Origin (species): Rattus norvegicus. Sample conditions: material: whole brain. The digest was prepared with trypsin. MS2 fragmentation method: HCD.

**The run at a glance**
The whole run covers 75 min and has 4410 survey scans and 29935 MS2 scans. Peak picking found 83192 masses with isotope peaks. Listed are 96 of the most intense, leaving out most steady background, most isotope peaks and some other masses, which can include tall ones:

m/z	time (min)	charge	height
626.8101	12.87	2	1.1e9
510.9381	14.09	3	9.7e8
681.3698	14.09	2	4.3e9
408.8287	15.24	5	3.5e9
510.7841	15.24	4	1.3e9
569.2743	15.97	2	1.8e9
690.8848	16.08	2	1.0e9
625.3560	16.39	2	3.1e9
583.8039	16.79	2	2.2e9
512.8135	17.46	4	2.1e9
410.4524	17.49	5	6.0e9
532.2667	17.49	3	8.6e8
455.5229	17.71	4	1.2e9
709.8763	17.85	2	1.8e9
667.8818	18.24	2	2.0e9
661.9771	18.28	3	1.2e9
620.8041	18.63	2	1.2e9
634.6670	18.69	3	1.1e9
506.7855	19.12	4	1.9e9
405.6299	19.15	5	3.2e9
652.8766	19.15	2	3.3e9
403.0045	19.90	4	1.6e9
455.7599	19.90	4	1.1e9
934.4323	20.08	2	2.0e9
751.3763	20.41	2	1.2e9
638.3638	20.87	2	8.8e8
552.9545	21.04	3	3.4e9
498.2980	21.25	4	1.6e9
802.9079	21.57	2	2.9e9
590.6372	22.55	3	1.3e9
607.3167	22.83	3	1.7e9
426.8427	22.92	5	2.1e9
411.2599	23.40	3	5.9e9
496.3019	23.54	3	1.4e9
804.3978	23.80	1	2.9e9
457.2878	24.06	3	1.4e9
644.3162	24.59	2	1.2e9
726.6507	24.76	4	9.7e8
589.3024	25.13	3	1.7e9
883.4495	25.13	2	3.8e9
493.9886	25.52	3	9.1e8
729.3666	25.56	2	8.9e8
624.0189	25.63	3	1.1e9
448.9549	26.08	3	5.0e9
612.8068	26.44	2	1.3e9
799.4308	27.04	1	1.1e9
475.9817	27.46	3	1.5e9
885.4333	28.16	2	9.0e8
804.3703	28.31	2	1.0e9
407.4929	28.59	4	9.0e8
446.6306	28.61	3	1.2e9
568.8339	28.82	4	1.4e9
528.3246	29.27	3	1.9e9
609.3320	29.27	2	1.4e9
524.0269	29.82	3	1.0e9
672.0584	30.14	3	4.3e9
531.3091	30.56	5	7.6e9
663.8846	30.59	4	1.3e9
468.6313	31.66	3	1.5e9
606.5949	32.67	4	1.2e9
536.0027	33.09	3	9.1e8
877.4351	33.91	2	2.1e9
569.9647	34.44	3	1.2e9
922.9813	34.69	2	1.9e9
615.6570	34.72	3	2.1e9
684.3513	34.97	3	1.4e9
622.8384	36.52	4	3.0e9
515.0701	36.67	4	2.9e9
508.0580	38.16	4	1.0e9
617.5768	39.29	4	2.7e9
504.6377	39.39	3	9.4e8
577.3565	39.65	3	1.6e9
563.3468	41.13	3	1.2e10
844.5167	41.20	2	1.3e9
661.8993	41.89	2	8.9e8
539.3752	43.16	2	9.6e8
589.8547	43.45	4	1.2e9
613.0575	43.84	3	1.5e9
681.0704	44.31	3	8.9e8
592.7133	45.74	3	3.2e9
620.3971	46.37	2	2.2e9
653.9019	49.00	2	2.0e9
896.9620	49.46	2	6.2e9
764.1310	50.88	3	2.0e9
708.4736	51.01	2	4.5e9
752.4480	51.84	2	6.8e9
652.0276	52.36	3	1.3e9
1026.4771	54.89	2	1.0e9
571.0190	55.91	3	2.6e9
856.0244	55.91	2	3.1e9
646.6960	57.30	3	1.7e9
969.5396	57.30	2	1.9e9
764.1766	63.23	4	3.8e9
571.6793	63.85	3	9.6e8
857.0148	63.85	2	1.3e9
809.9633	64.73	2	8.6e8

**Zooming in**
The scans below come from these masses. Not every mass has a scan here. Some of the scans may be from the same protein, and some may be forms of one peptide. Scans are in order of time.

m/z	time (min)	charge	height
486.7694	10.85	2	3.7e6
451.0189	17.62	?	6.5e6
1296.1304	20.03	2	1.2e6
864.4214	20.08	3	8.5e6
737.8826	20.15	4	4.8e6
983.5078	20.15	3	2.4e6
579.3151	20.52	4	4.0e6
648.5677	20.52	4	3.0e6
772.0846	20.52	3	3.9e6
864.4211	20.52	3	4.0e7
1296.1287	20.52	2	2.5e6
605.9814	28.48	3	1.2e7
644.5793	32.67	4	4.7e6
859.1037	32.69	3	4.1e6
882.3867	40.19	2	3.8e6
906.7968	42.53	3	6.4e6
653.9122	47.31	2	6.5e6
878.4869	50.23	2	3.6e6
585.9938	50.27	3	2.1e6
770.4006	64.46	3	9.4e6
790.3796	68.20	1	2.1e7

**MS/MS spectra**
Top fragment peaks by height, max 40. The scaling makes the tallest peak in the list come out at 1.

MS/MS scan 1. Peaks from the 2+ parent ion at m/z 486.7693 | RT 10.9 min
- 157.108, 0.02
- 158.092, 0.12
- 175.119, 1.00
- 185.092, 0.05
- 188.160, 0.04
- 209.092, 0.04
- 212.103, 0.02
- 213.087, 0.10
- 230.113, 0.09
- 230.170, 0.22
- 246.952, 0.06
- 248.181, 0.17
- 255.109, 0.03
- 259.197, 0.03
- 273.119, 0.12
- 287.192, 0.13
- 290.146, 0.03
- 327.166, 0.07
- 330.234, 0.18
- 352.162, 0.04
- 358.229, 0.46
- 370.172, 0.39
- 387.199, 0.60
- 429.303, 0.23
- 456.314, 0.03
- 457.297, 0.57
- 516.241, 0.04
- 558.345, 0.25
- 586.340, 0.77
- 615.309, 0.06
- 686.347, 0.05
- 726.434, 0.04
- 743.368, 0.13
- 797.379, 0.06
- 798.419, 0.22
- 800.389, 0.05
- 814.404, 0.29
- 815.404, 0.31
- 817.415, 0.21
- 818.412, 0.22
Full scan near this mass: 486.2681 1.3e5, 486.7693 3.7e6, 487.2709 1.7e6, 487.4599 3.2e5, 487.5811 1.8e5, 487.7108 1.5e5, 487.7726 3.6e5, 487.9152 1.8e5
Fragment annotation: 175.119 -> y1 +R, 290.146 -> y2 +D, 387.199 -> y3 +P, 516.241 -> y4 +E, 615.309 -> y5 +V, 686.347 -> y6 +A, 287.192 -> b1 +(+229.16)-G, 358.229 -> b2 +A, 457.297 -> b3 +V, 586.340 -> b4 +E, 798.419 -> b6 +PD, 157.108 -> y1-H2O, 158.092 -> y1-NH3, 273.119 -> y2-NH3, 370.172 -> y3-NH3, 259.197 -> a1, 330.234 -> a2, 429.303 -> a3, 558.345 -> a4, 185.092 -> internal PD-CO, 213.087 -> internal PD, 230.170 -> intact tag
Call: (+229.16)-GAVEPDR - 99%

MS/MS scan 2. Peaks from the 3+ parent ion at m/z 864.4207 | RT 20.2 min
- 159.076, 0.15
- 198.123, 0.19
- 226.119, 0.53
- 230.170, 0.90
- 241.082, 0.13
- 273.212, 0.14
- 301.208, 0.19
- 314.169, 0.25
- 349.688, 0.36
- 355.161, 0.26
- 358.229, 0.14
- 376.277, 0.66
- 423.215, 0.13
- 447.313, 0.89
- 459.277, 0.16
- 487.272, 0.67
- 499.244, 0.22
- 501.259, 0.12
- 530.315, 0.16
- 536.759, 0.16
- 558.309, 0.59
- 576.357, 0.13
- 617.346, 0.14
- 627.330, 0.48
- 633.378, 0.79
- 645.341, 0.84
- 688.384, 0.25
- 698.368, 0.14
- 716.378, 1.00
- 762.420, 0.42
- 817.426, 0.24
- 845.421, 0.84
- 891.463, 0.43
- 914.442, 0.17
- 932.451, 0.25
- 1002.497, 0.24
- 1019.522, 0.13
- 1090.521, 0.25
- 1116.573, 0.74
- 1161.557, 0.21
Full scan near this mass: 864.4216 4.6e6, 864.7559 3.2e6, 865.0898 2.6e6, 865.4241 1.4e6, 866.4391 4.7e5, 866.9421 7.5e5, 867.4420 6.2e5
Fragment annotation: 376.277 -> y1 +K(+229.16), 447.313 -> y2 +A, 576.357 -> y3 +E, 633.378 -> y4 +G, 762.420 -> y5 +E, 891.463 -> y6 +E, 1019.522 -> y7 +Q, 1116.573 -> y8 +P, 301.208 -> b1 +(+229.16)-A, 358.229 -> b2 +G, 487.272 -> b3 +E, 558.309 -> b4 +A, 645.341 -> b5 +S, 716.378 -> b6 +A, 845.421 -> b7 +E, 932.451 -> b8 +S, 1090.521 -> b10 +TG, 1161.557 -> b11 +A, 1002.497 -> y7-NH3, 501.259 -> y7-H2O 2+, 627.330 -> b5-H2O, 698.368 -> b6-H2O, 914.442 -> b8-H2O, 273.212 -> a1, 459.277 -> a3, 530.315 -> a4, 617.346 -> a5, 688.384 -> a6, 817.426 -> a7, 159.076 -> internal AS, 198.123 -> internal PQ-CO, 226.119 -> internal PQ, 355.161 -> internal PQE, 230.170 -> intact tag
Call: (+229.16)-AGEASAESTGAADGAPQEEGEAK(+229.16) - 99%

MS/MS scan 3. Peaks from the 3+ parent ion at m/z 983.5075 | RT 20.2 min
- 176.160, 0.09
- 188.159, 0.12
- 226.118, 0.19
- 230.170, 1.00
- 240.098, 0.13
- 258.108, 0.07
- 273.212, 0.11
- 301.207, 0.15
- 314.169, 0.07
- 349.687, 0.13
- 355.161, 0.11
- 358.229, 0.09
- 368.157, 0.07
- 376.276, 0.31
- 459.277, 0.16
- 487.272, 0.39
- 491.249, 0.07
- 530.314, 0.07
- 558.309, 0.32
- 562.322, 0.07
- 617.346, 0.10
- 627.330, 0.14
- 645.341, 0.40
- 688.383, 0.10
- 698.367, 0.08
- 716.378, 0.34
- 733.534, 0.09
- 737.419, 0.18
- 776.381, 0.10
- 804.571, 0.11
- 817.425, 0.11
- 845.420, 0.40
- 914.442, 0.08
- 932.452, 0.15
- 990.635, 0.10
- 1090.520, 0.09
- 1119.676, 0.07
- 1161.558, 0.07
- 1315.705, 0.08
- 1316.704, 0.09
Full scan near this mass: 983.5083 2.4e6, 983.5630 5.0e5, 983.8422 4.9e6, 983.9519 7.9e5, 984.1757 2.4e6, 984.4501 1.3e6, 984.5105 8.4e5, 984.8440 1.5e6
Against scan 2, the neutral mass is about 357.26 Da heavier. Shared peaks include that scan's b4, b5, b6, b7, b8, b10, b11 and y1. Shifted by that mass: scan 2's y2 to 804.571 (y3 here), y4 to 990.635 (y5 here), y5 to 1119.676 (y6 here).
Fragment annotation: 376.276 -> y1 +K(+229.16), 733.534 -> y2 +K(+229.16), 804.571 -> y3 +A, 990.635 -> y5 +GE, 1119.676 -> y6 +E, 737.419 -> y9 2+ +PQE, 301.207 -> b1 +(+229.16)-A, 358.229 -> b2 +G, 487.272 -> b3 +E, 558.309 -> b4 +A, 645.341 -> b5 +S, 716.378 -> b6 +A, 845.420 -> b7 +E, 932.452 -> b8 +S, 1090.520 -> b10 +TG, 1161.558 -> b11 +A, 627.330 -> b5-H2O, 698.367 -> b6-H2O, 914.442 -> b8-H2O, 273.212 -> a1, 459.277 -> a3, 530.314 -> a4, 617.346 -> a5, 688.383 -> a6, 817.425 -> a7, 226.118 -> internal PQ, 240.098 -> internal QE-H2O, 258.108 -> internal QE, 355.161 -> internal PQE, 230.170 -> intact tag
Call: (+229.16)-AGEASAESTGAADGAPQEEGEAK(+229.16)K(+229.16) - 99%

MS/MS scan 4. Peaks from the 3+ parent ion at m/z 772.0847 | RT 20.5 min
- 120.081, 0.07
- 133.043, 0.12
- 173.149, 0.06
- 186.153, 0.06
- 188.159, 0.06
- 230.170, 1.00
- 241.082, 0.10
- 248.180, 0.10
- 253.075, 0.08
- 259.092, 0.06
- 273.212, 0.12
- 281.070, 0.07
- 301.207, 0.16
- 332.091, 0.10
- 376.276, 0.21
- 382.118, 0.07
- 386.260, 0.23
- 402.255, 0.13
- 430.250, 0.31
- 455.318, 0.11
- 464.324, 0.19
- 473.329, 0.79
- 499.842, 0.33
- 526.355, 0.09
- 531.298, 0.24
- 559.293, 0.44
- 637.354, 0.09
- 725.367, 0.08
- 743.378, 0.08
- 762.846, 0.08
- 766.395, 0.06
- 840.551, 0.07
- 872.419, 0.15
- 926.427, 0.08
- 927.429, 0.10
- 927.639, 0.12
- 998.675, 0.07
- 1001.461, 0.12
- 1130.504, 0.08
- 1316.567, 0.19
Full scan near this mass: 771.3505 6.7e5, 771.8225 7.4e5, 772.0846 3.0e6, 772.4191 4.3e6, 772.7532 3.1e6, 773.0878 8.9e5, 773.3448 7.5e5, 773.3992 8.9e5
Fragment annotation: 376.276 -> y1 +K(+229.16), 473.329 -> y2 +P, 927.639 -> y4 +PK(+229.16), 464.324 -> y4 2+, 998.675 -> y5 +A, 499.842 -> y5 2+, 301.207 -> b1 +(+229.16)-A, 430.250 -> b2 +E, 559.293 -> b3 +E, 743.378 -> b5 +PS, 872.419 -> b6 +E, 1001.461 -> b7 +E, 1130.504 -> b8 +E, 1316.567 -> b10 +AD, 455.318 -> y2-H2O, 725.367 -> b5-H2O, 273.212 -> a1, 402.255 -> a2, 531.298 -> a3, 241.082 -> internal EE-H2O, 259.092 -> internal EE, 526.355 -> internal APK(+229.16), 230.170 -> intact tag
Call: (+229.16)-AEEPSEEEADAPK(+229.16)PK(+229.16) - 99%

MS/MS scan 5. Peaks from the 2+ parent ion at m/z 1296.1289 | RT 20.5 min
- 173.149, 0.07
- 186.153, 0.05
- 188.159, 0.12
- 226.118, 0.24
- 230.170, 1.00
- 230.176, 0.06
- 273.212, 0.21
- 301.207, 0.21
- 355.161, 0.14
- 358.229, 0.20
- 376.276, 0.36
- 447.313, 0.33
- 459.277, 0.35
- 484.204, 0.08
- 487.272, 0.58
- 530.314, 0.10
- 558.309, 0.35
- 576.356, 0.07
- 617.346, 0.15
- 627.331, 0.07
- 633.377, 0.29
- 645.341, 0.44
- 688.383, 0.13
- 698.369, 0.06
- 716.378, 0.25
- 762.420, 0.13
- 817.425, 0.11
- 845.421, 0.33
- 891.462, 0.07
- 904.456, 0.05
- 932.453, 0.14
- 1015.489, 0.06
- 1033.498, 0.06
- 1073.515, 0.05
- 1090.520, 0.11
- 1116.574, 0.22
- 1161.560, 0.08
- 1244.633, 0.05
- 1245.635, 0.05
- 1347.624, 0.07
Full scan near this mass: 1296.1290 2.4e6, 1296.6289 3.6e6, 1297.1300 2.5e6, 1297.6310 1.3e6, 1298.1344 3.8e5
The same neutral mass as scan 2, at another charge and at about the same time. The peaks in common include that scan's b11, y1, y2, y3, y4, y5, y6 and y8.
Fragment annotation: 376.276 -> y1 +K(+229.16), 447.313 -> y2 +A, 576.356 -> y3 +E, 633.377 -> y4 +G, 762.420 -> y5 +E, 891.462 -> y6 +E, 1116.574 -> y8 +PQ, 1244.633 -> y10 +GA, 301.207 -> b1 +(+229.16)-A, 358.229 -> b2 +G, 487.272 -> b3 +E, 558.309 -> b4 +A, 645.341 -> b5 +S, 716.378 -> b6 +A, 845.421 -> b7 +E, 932.453 -> b8 +S, 1033.498 -> b9 +T, 1090.520 -> b10 +G, 1161.560 -> b11 +A, 1347.624 -> b13 +AD, 627.331 -> b5-H2O, 698.369 -> b6-H2O, 1015.489 -> b9-H2O, 273.212 -> a1, 459.277 -> a3, 530.314 -> a4, 617.346 -> a5, 688.383 -> a6, 817.425 -> a7, 904.456 -> a8, 226.118 -> internal PQ, 355.161 -> internal PQE, 484.204 -> internal PQEE, 230.170 -> intact tag, 1245.635 -> y10 M+1
Call: (+229.16)-AGEASAESTGAADGAPQEEGEAK(+229.16) - 99%

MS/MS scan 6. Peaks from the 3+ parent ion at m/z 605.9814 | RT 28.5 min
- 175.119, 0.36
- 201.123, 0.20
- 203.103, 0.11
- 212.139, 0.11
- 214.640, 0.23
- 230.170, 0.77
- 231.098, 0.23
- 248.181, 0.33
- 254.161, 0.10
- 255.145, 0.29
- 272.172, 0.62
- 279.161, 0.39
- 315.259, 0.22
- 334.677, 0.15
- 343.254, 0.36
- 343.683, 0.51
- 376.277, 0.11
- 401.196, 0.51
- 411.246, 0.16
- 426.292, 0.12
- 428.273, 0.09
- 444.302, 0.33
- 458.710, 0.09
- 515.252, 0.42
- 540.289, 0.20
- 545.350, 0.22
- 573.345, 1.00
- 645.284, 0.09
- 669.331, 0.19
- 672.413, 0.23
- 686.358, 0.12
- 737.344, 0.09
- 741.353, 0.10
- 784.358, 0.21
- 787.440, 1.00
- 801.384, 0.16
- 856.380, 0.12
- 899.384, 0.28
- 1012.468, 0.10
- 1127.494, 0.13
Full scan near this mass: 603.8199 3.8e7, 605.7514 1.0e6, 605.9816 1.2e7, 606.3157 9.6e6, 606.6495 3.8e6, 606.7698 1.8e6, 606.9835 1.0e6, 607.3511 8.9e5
Fragment annotation: 175.119 -> y1 +R, 272.172 -> y2 +P, 428.273 -> y3 +R, 214.640 -> y3 2+, 279.161 -> y4 2+ +E, 686.358 -> y5 +E, 343.683 -> y5 2+, 801.384 -> y6 +D, 401.196 -> y6 2+, 458.710 -> y7 2+ +D, 515.252 -> y8 2+ +I, 737.344 -> y12 2+, 343.254 -> b1 +(+229.16)-L, 444.302 -> b2 +T, 573.345 -> b3 +E, 672.413 -> b4 +V, 787.440 -> b5 +D, 254.161 -> y2-H2O, 255.145 -> y2-NH3, 411.246 -> y3-NH3, 540.289 -> y4-NH3, 669.331 -> y5-NH3, 334.677 -> y5-H2O 2+, 784.358 -> y6-NH3, 899.384 -> y7-NH3, 1012.468 -> y8-NH3, 1127.494 -> y9-NH3, 426.292 -> b2-H2O, 315.259 -> a1, 545.350 -> a3, 203.103 -> internal TE-CO, 231.098 -> internal TE, 230.170 -> intact tag
Call: (+229.16)-LTEVDIDDEERPR - 99%

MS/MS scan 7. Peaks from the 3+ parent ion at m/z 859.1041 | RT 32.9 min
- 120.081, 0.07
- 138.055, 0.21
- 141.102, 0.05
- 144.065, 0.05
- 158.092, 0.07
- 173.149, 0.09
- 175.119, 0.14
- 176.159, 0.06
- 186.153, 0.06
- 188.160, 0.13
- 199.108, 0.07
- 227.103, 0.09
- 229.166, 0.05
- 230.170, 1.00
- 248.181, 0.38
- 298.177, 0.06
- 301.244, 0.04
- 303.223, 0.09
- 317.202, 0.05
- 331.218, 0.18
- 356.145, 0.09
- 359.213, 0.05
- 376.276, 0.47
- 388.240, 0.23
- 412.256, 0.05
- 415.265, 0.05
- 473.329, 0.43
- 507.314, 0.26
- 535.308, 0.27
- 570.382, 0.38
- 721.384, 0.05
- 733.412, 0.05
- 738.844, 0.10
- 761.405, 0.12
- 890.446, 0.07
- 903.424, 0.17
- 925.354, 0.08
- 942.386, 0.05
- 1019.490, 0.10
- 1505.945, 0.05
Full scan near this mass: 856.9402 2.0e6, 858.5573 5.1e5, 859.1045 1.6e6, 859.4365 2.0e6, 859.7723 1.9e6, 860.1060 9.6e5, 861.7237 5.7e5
Fragment annotation: 376.276 -> y1 +K(+229.16), 473.329 -> y2 +P, 570.382 -> y3 +P, 331.218 -> b1 +(+229.16)-T, 388.240 -> b2 +G, 535.308 -> b3 +F, 761.405 -> b5 +PE, 890.446 -> b6 +E, 1019.490 -> b7 +E, 738.844 -> b11 2+, 903.424 -> b14 2+ +LTD, 303.223 -> a1, 507.314 -> a3, 733.412 -> a5, 199.108 -> internal PE-CO, 227.103 -> internal PE, 356.145 -> internal PEE, 120.081 -> imm(F), 230.170 -> intact tag
Call: (+229.16)-TGFPEEEGREDLTDAEPPK(+229.16) - 99%

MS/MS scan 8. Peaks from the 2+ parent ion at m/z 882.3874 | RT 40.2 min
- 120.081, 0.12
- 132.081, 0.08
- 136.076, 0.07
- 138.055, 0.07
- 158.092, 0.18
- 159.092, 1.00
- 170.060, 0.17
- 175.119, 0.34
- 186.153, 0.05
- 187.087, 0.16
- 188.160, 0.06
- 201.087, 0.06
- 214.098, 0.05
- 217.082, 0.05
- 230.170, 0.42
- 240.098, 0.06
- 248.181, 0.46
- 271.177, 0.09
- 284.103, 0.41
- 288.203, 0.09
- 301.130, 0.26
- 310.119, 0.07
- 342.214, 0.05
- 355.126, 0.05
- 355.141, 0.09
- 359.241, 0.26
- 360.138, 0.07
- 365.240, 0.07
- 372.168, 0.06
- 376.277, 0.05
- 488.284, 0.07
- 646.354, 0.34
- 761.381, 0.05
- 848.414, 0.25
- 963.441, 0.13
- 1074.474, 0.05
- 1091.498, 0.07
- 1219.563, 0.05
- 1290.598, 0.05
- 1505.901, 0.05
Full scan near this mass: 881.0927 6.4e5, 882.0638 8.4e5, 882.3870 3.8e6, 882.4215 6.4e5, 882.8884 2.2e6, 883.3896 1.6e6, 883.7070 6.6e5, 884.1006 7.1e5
Fragment annotation: 175.119 -> y1 +R, 288.203 -> y2 +L, 359.241 -> y3 +A, 488.284 -> y4 +E, 646.354 -> y6 +SA, 761.381 -> y7 +D, 848.414 -> y8 +S, 963.441 -> y9 +D, 1091.498 -> y10 +Q, 1219.563 -> y11 +Q, 1290.598 -> y12 +A, 360.138 -> b2 +(+42.01)-MW, 158.092 -> y1-NH3, 271.177 -> y2-NH3, 342.214 -> y3-NH3, 1074.474 -> y10-NH3, 201.087 -> internal AE, 301.130 -> internal WN, 372.168 -> internal WNA, 159.092 -> imm(W)
Call: (+42.01)-MWNAQQDSDSAEALR - 99%

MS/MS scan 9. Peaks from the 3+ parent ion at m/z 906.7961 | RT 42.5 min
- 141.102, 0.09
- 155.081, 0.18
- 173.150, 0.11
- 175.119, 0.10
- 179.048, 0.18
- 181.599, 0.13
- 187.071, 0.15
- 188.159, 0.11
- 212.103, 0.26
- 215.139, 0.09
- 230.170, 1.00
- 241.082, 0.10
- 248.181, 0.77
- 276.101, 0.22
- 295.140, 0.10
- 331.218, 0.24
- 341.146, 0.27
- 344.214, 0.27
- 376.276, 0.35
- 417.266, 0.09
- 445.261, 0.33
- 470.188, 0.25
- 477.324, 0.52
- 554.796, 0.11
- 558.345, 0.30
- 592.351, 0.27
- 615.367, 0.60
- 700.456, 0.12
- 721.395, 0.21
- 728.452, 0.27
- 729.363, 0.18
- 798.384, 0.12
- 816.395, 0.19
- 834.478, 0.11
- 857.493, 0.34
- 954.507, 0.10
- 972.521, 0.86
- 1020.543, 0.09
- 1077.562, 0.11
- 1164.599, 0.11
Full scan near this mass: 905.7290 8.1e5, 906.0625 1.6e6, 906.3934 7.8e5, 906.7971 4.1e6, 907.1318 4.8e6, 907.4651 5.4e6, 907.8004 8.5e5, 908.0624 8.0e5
Fragment annotation: 376.276 -> y1 +K(+229.16), 477.324 -> y2 +T, 592.351 -> y3 +D, 721.395 -> y4 +E, 834.478 -> y5 +L, 1020.543 -> y7 +GE, 1077.562 -> y8 +G, 1164.599 -> y9 +S, 344.214 -> b1 +(+229.16)-N, 445.261 -> b2 +T, 558.345 -> b3 +L, 615.367 -> b4 +G, 728.452 -> b5 +L, 857.493 -> b6 +E, 972.521 -> b7 +D, 816.395 -> y14-H2O 2+, 954.507 -> b7-H2O, 417.266 -> a2, 700.456 -> a5, 155.081 -> internal PG, 187.071 -> internal GE, 212.103 -> internal PGG, 215.139 -> internal TL, 341.146 -> internal PGGE, 470.188 -> internal PGGEE, 230.170 -> intact tag
Call: (+229.16)-NTLGLEDPGGEEISGGELEDTK(+229.16) - 99%

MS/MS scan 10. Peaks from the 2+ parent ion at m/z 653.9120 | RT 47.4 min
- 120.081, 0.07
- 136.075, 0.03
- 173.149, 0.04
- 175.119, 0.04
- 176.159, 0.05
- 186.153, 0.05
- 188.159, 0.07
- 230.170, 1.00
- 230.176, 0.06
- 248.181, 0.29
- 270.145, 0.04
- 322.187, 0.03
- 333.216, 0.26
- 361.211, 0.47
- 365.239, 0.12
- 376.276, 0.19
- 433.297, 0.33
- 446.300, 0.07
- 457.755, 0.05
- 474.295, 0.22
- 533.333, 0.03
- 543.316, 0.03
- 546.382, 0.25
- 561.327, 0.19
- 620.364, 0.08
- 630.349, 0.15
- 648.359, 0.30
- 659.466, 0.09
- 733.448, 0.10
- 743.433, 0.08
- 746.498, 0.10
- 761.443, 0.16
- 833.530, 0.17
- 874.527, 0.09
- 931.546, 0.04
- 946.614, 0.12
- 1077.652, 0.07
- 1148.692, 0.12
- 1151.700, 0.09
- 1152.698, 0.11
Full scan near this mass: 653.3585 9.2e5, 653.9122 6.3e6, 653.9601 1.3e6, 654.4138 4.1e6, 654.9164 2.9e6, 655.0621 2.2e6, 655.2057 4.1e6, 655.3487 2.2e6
Fragment annotation: 376.276 -> y1 +K(+229.16), 433.297 -> y2 +G, 546.382 -> y3 +L, 659.466 -> y4 +I, 746.498 -> y5 +S, 833.530 -> y6 +S, 946.614 -> y7 +L, 361.211 -> b1 +(+229.16)-M, 474.295 -> b2 +L, 561.327 -> b3 +S, 648.359 -> b4 +S, 761.443 -> b5 +I, 874.527 -> b6 +L, 931.546 -> b7 +G, 365.239 -> y5-NH3 2+, 543.316 -> b3-H2O, 630.349 -> b4-H2O, 743.433 -> b5-H2O, 333.216 -> a1, 446.300 -> a2, 533.333 -> a3, 620.364 -> a4, 733.448 -> a5, 230.170 -> intact tag
Call: (+229.16)-MLSSILGK(+229.16) - 99%

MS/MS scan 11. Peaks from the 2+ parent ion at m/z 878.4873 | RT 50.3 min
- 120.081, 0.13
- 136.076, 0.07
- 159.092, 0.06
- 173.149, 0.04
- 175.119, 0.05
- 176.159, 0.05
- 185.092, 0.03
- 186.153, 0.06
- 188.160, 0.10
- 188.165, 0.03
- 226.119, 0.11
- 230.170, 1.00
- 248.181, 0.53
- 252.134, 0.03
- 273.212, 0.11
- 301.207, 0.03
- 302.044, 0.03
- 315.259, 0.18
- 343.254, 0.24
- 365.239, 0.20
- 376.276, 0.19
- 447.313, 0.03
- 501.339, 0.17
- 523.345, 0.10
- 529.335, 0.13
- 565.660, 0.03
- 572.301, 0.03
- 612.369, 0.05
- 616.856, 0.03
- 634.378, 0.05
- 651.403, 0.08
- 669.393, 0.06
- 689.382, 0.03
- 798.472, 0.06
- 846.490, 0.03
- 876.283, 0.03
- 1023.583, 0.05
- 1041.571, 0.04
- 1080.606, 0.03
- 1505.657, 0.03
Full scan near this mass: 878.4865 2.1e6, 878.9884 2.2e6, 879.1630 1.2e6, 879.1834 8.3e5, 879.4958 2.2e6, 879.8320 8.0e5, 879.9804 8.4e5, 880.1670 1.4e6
Fragment annotation: 376.276 -> y1 +K(+229.16), 523.345 -> y2 +F, 651.403 -> y3 +Q, 798.472 -> y4 +F, 1023.583 -> y6 +PQ, 1080.606 -> y7 +G, 343.254 -> b1 +(+229.16)-L, 529.335 -> b2 +W, 634.378 -> y3-NH3, 612.369 -> b3-CH4SO, 669.393 -> b4-CH4SO, 1041.571 -> b7-CH4SO, 315.259 -> a1, 501.339 -> a2, 846.490 -> parent-CH4SO 2+, 120.081 -> imm(F), 159.092 -> imm(W), 230.170 -> intact tag
Call: (+229.16)-LWM(+15.99)GPQFQFK(+229.16) - 99%

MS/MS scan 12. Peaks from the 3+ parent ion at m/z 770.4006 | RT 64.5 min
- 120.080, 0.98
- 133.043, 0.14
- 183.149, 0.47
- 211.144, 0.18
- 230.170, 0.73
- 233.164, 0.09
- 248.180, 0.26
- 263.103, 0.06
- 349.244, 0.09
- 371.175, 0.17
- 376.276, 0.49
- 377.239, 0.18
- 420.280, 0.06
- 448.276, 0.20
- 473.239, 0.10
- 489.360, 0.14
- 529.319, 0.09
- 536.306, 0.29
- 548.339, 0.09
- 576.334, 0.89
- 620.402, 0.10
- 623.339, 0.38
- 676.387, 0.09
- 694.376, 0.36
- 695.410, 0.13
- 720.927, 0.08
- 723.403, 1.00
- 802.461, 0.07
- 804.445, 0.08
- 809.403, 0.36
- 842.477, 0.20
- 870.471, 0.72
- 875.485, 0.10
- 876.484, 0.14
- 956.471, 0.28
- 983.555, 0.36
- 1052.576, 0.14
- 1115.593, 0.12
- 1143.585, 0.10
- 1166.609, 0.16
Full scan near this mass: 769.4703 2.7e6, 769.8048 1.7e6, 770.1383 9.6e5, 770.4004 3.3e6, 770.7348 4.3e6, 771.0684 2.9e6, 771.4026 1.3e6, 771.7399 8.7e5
Fragment annotation: 376.276 -> y1 +K(+229.16), 536.306 -> y2 +C(+57.02), 623.339 -> y3 +S, 694.376 -> y4 +A, 809.403 -> y5 +D, 956.471 -> y6 +F, 1166.609 -> y8 +PL, 377.239 -> b1 +(+229.16)-F, 448.276 -> b2 +A, 576.334 -> b3 +Q, 723.403 -> b4 +F, 870.471 -> b5 +F, 983.555 -> b6 +L, 1143.585 -> b7 +C(+57.02), 349.244 -> a1, 420.280 -> a2, 548.339 -> a3, 695.410 -> a4, 842.477 -> a5, 1115.593 -> a7, 183.149 -> internal PL-CO, 211.144 -> internal PL, 263.103 -> internal FD, 371.175 -> internal LC(+57.02)P, 473.239 -> internal PLFD, 120.080 -> imm(F), 133.043 -> imm(C(cam)), 230.170 -> intact tag
Call: (+229.16)-FAQFFLC(+57.02)PLFDASC(+57.02)K(+229.16) - 99%
Probably mixed in: (+229.16)-GELFQAFIDTAQHMLK(+229.16) (3+), giving 489.360 -> y2, 529.319 -> b3, 620.402 -> y3, 676.387 -> b4, 804.445 -> b5, 875.485 -> b6

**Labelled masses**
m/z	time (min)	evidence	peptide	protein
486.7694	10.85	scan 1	(+229.16)-GAVEPDR	Folh1 (or a close relative)
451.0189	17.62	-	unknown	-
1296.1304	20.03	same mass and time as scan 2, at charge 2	(+229.16)-AGEASAESTGAADGAPQEEGEAK(+229.16)	Basp1
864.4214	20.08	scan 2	(+229.16)-AGEASAESTGAADGAPQEEGEAK(+229.16)	Basp1
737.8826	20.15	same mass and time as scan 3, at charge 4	(+229.16)-AGEASAESTGAADGAPQEEGEAK(+229.16)K(+229.16)	Basp1
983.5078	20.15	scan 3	(+229.16)-AGEASAESTGAADGAPQEEGEAK(+229.16)K(+229.16)	Basp1
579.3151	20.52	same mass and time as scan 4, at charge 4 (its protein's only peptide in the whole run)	(+229.16)-AEEPSEEEADAPK(+229.16)PK(+229.16)	Ddx21 (rests on one peptide)
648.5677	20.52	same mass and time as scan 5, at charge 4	(+229.16)-AGEASAESTGAADGAPQEEGEAK(+229.16)	Basp1
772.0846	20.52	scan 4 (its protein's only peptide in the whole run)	(+229.16)-AEEPSEEEADAPK(+229.16)PK(+229.16)	Ddx21 (rests on one peptide)
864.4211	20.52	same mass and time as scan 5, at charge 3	(+229.16)-AGEASAESTGAADGAPQEEGEAK(+229.16)	Basp1
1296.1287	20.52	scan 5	(+229.16)-AGEASAESTGAADGAPQEEGEAK(+229.16)	Basp1
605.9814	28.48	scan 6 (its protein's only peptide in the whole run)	(+229.16)-LTEVDIDDEERPR	Cwc27 (rests on one peptide)
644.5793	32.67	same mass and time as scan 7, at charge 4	(+229.16)-TGFPEEEGREDLTDAEPPK(+229.16)	Mia3
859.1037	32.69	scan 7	(+229.16)-TGFPEEEGREDLTDAEPPK(+229.16)	Mia3
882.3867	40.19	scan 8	(+42.01)-MWNAQQDSDSAEALR	a variant or close relative of Folh1
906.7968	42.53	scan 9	(+229.16)-NTLGLEDPGGEEISGGELEDTK(+229.16)	Mia3
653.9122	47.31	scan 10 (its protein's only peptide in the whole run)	(+229.16)-MLSSILGK(+229.16)	Shc3 (rests on one peptide)
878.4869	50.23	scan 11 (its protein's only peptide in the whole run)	(+229.16)-LWM(+15.99)GPQFQFK(+229.16)	Bcas3 (rests on one peptide)
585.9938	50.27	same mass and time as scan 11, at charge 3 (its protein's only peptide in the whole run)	(+229.16)-LWM(+15.99)GPQFQFK(+229.16)	Bcas3 (rests on one peptide)
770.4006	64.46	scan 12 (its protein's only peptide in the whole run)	(+229.16)-FAQFFLC(+57.02)PLFDASC(+57.02)K(+229.16)	Ide (rests on one peptide)
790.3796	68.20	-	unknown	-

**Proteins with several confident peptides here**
- Scans 1 and 8: 2 peptides of Glutamate carboxypeptidase 2 (Folh1, P70627) or of its close relatives.
- Scans 2, 3 and 5: 2 peptides of Brain acid soluble protein 1 (Basp1, Q05175). These scans cover residues 123-146 of its 220 residues.
- Scans 7 and 9: 2 peptides of MIA SH3 domain ER export factor 3 (Mia3, A0ABK0LMS4). These scans cover residues 656-674 and 850-871 of its 1968 residues.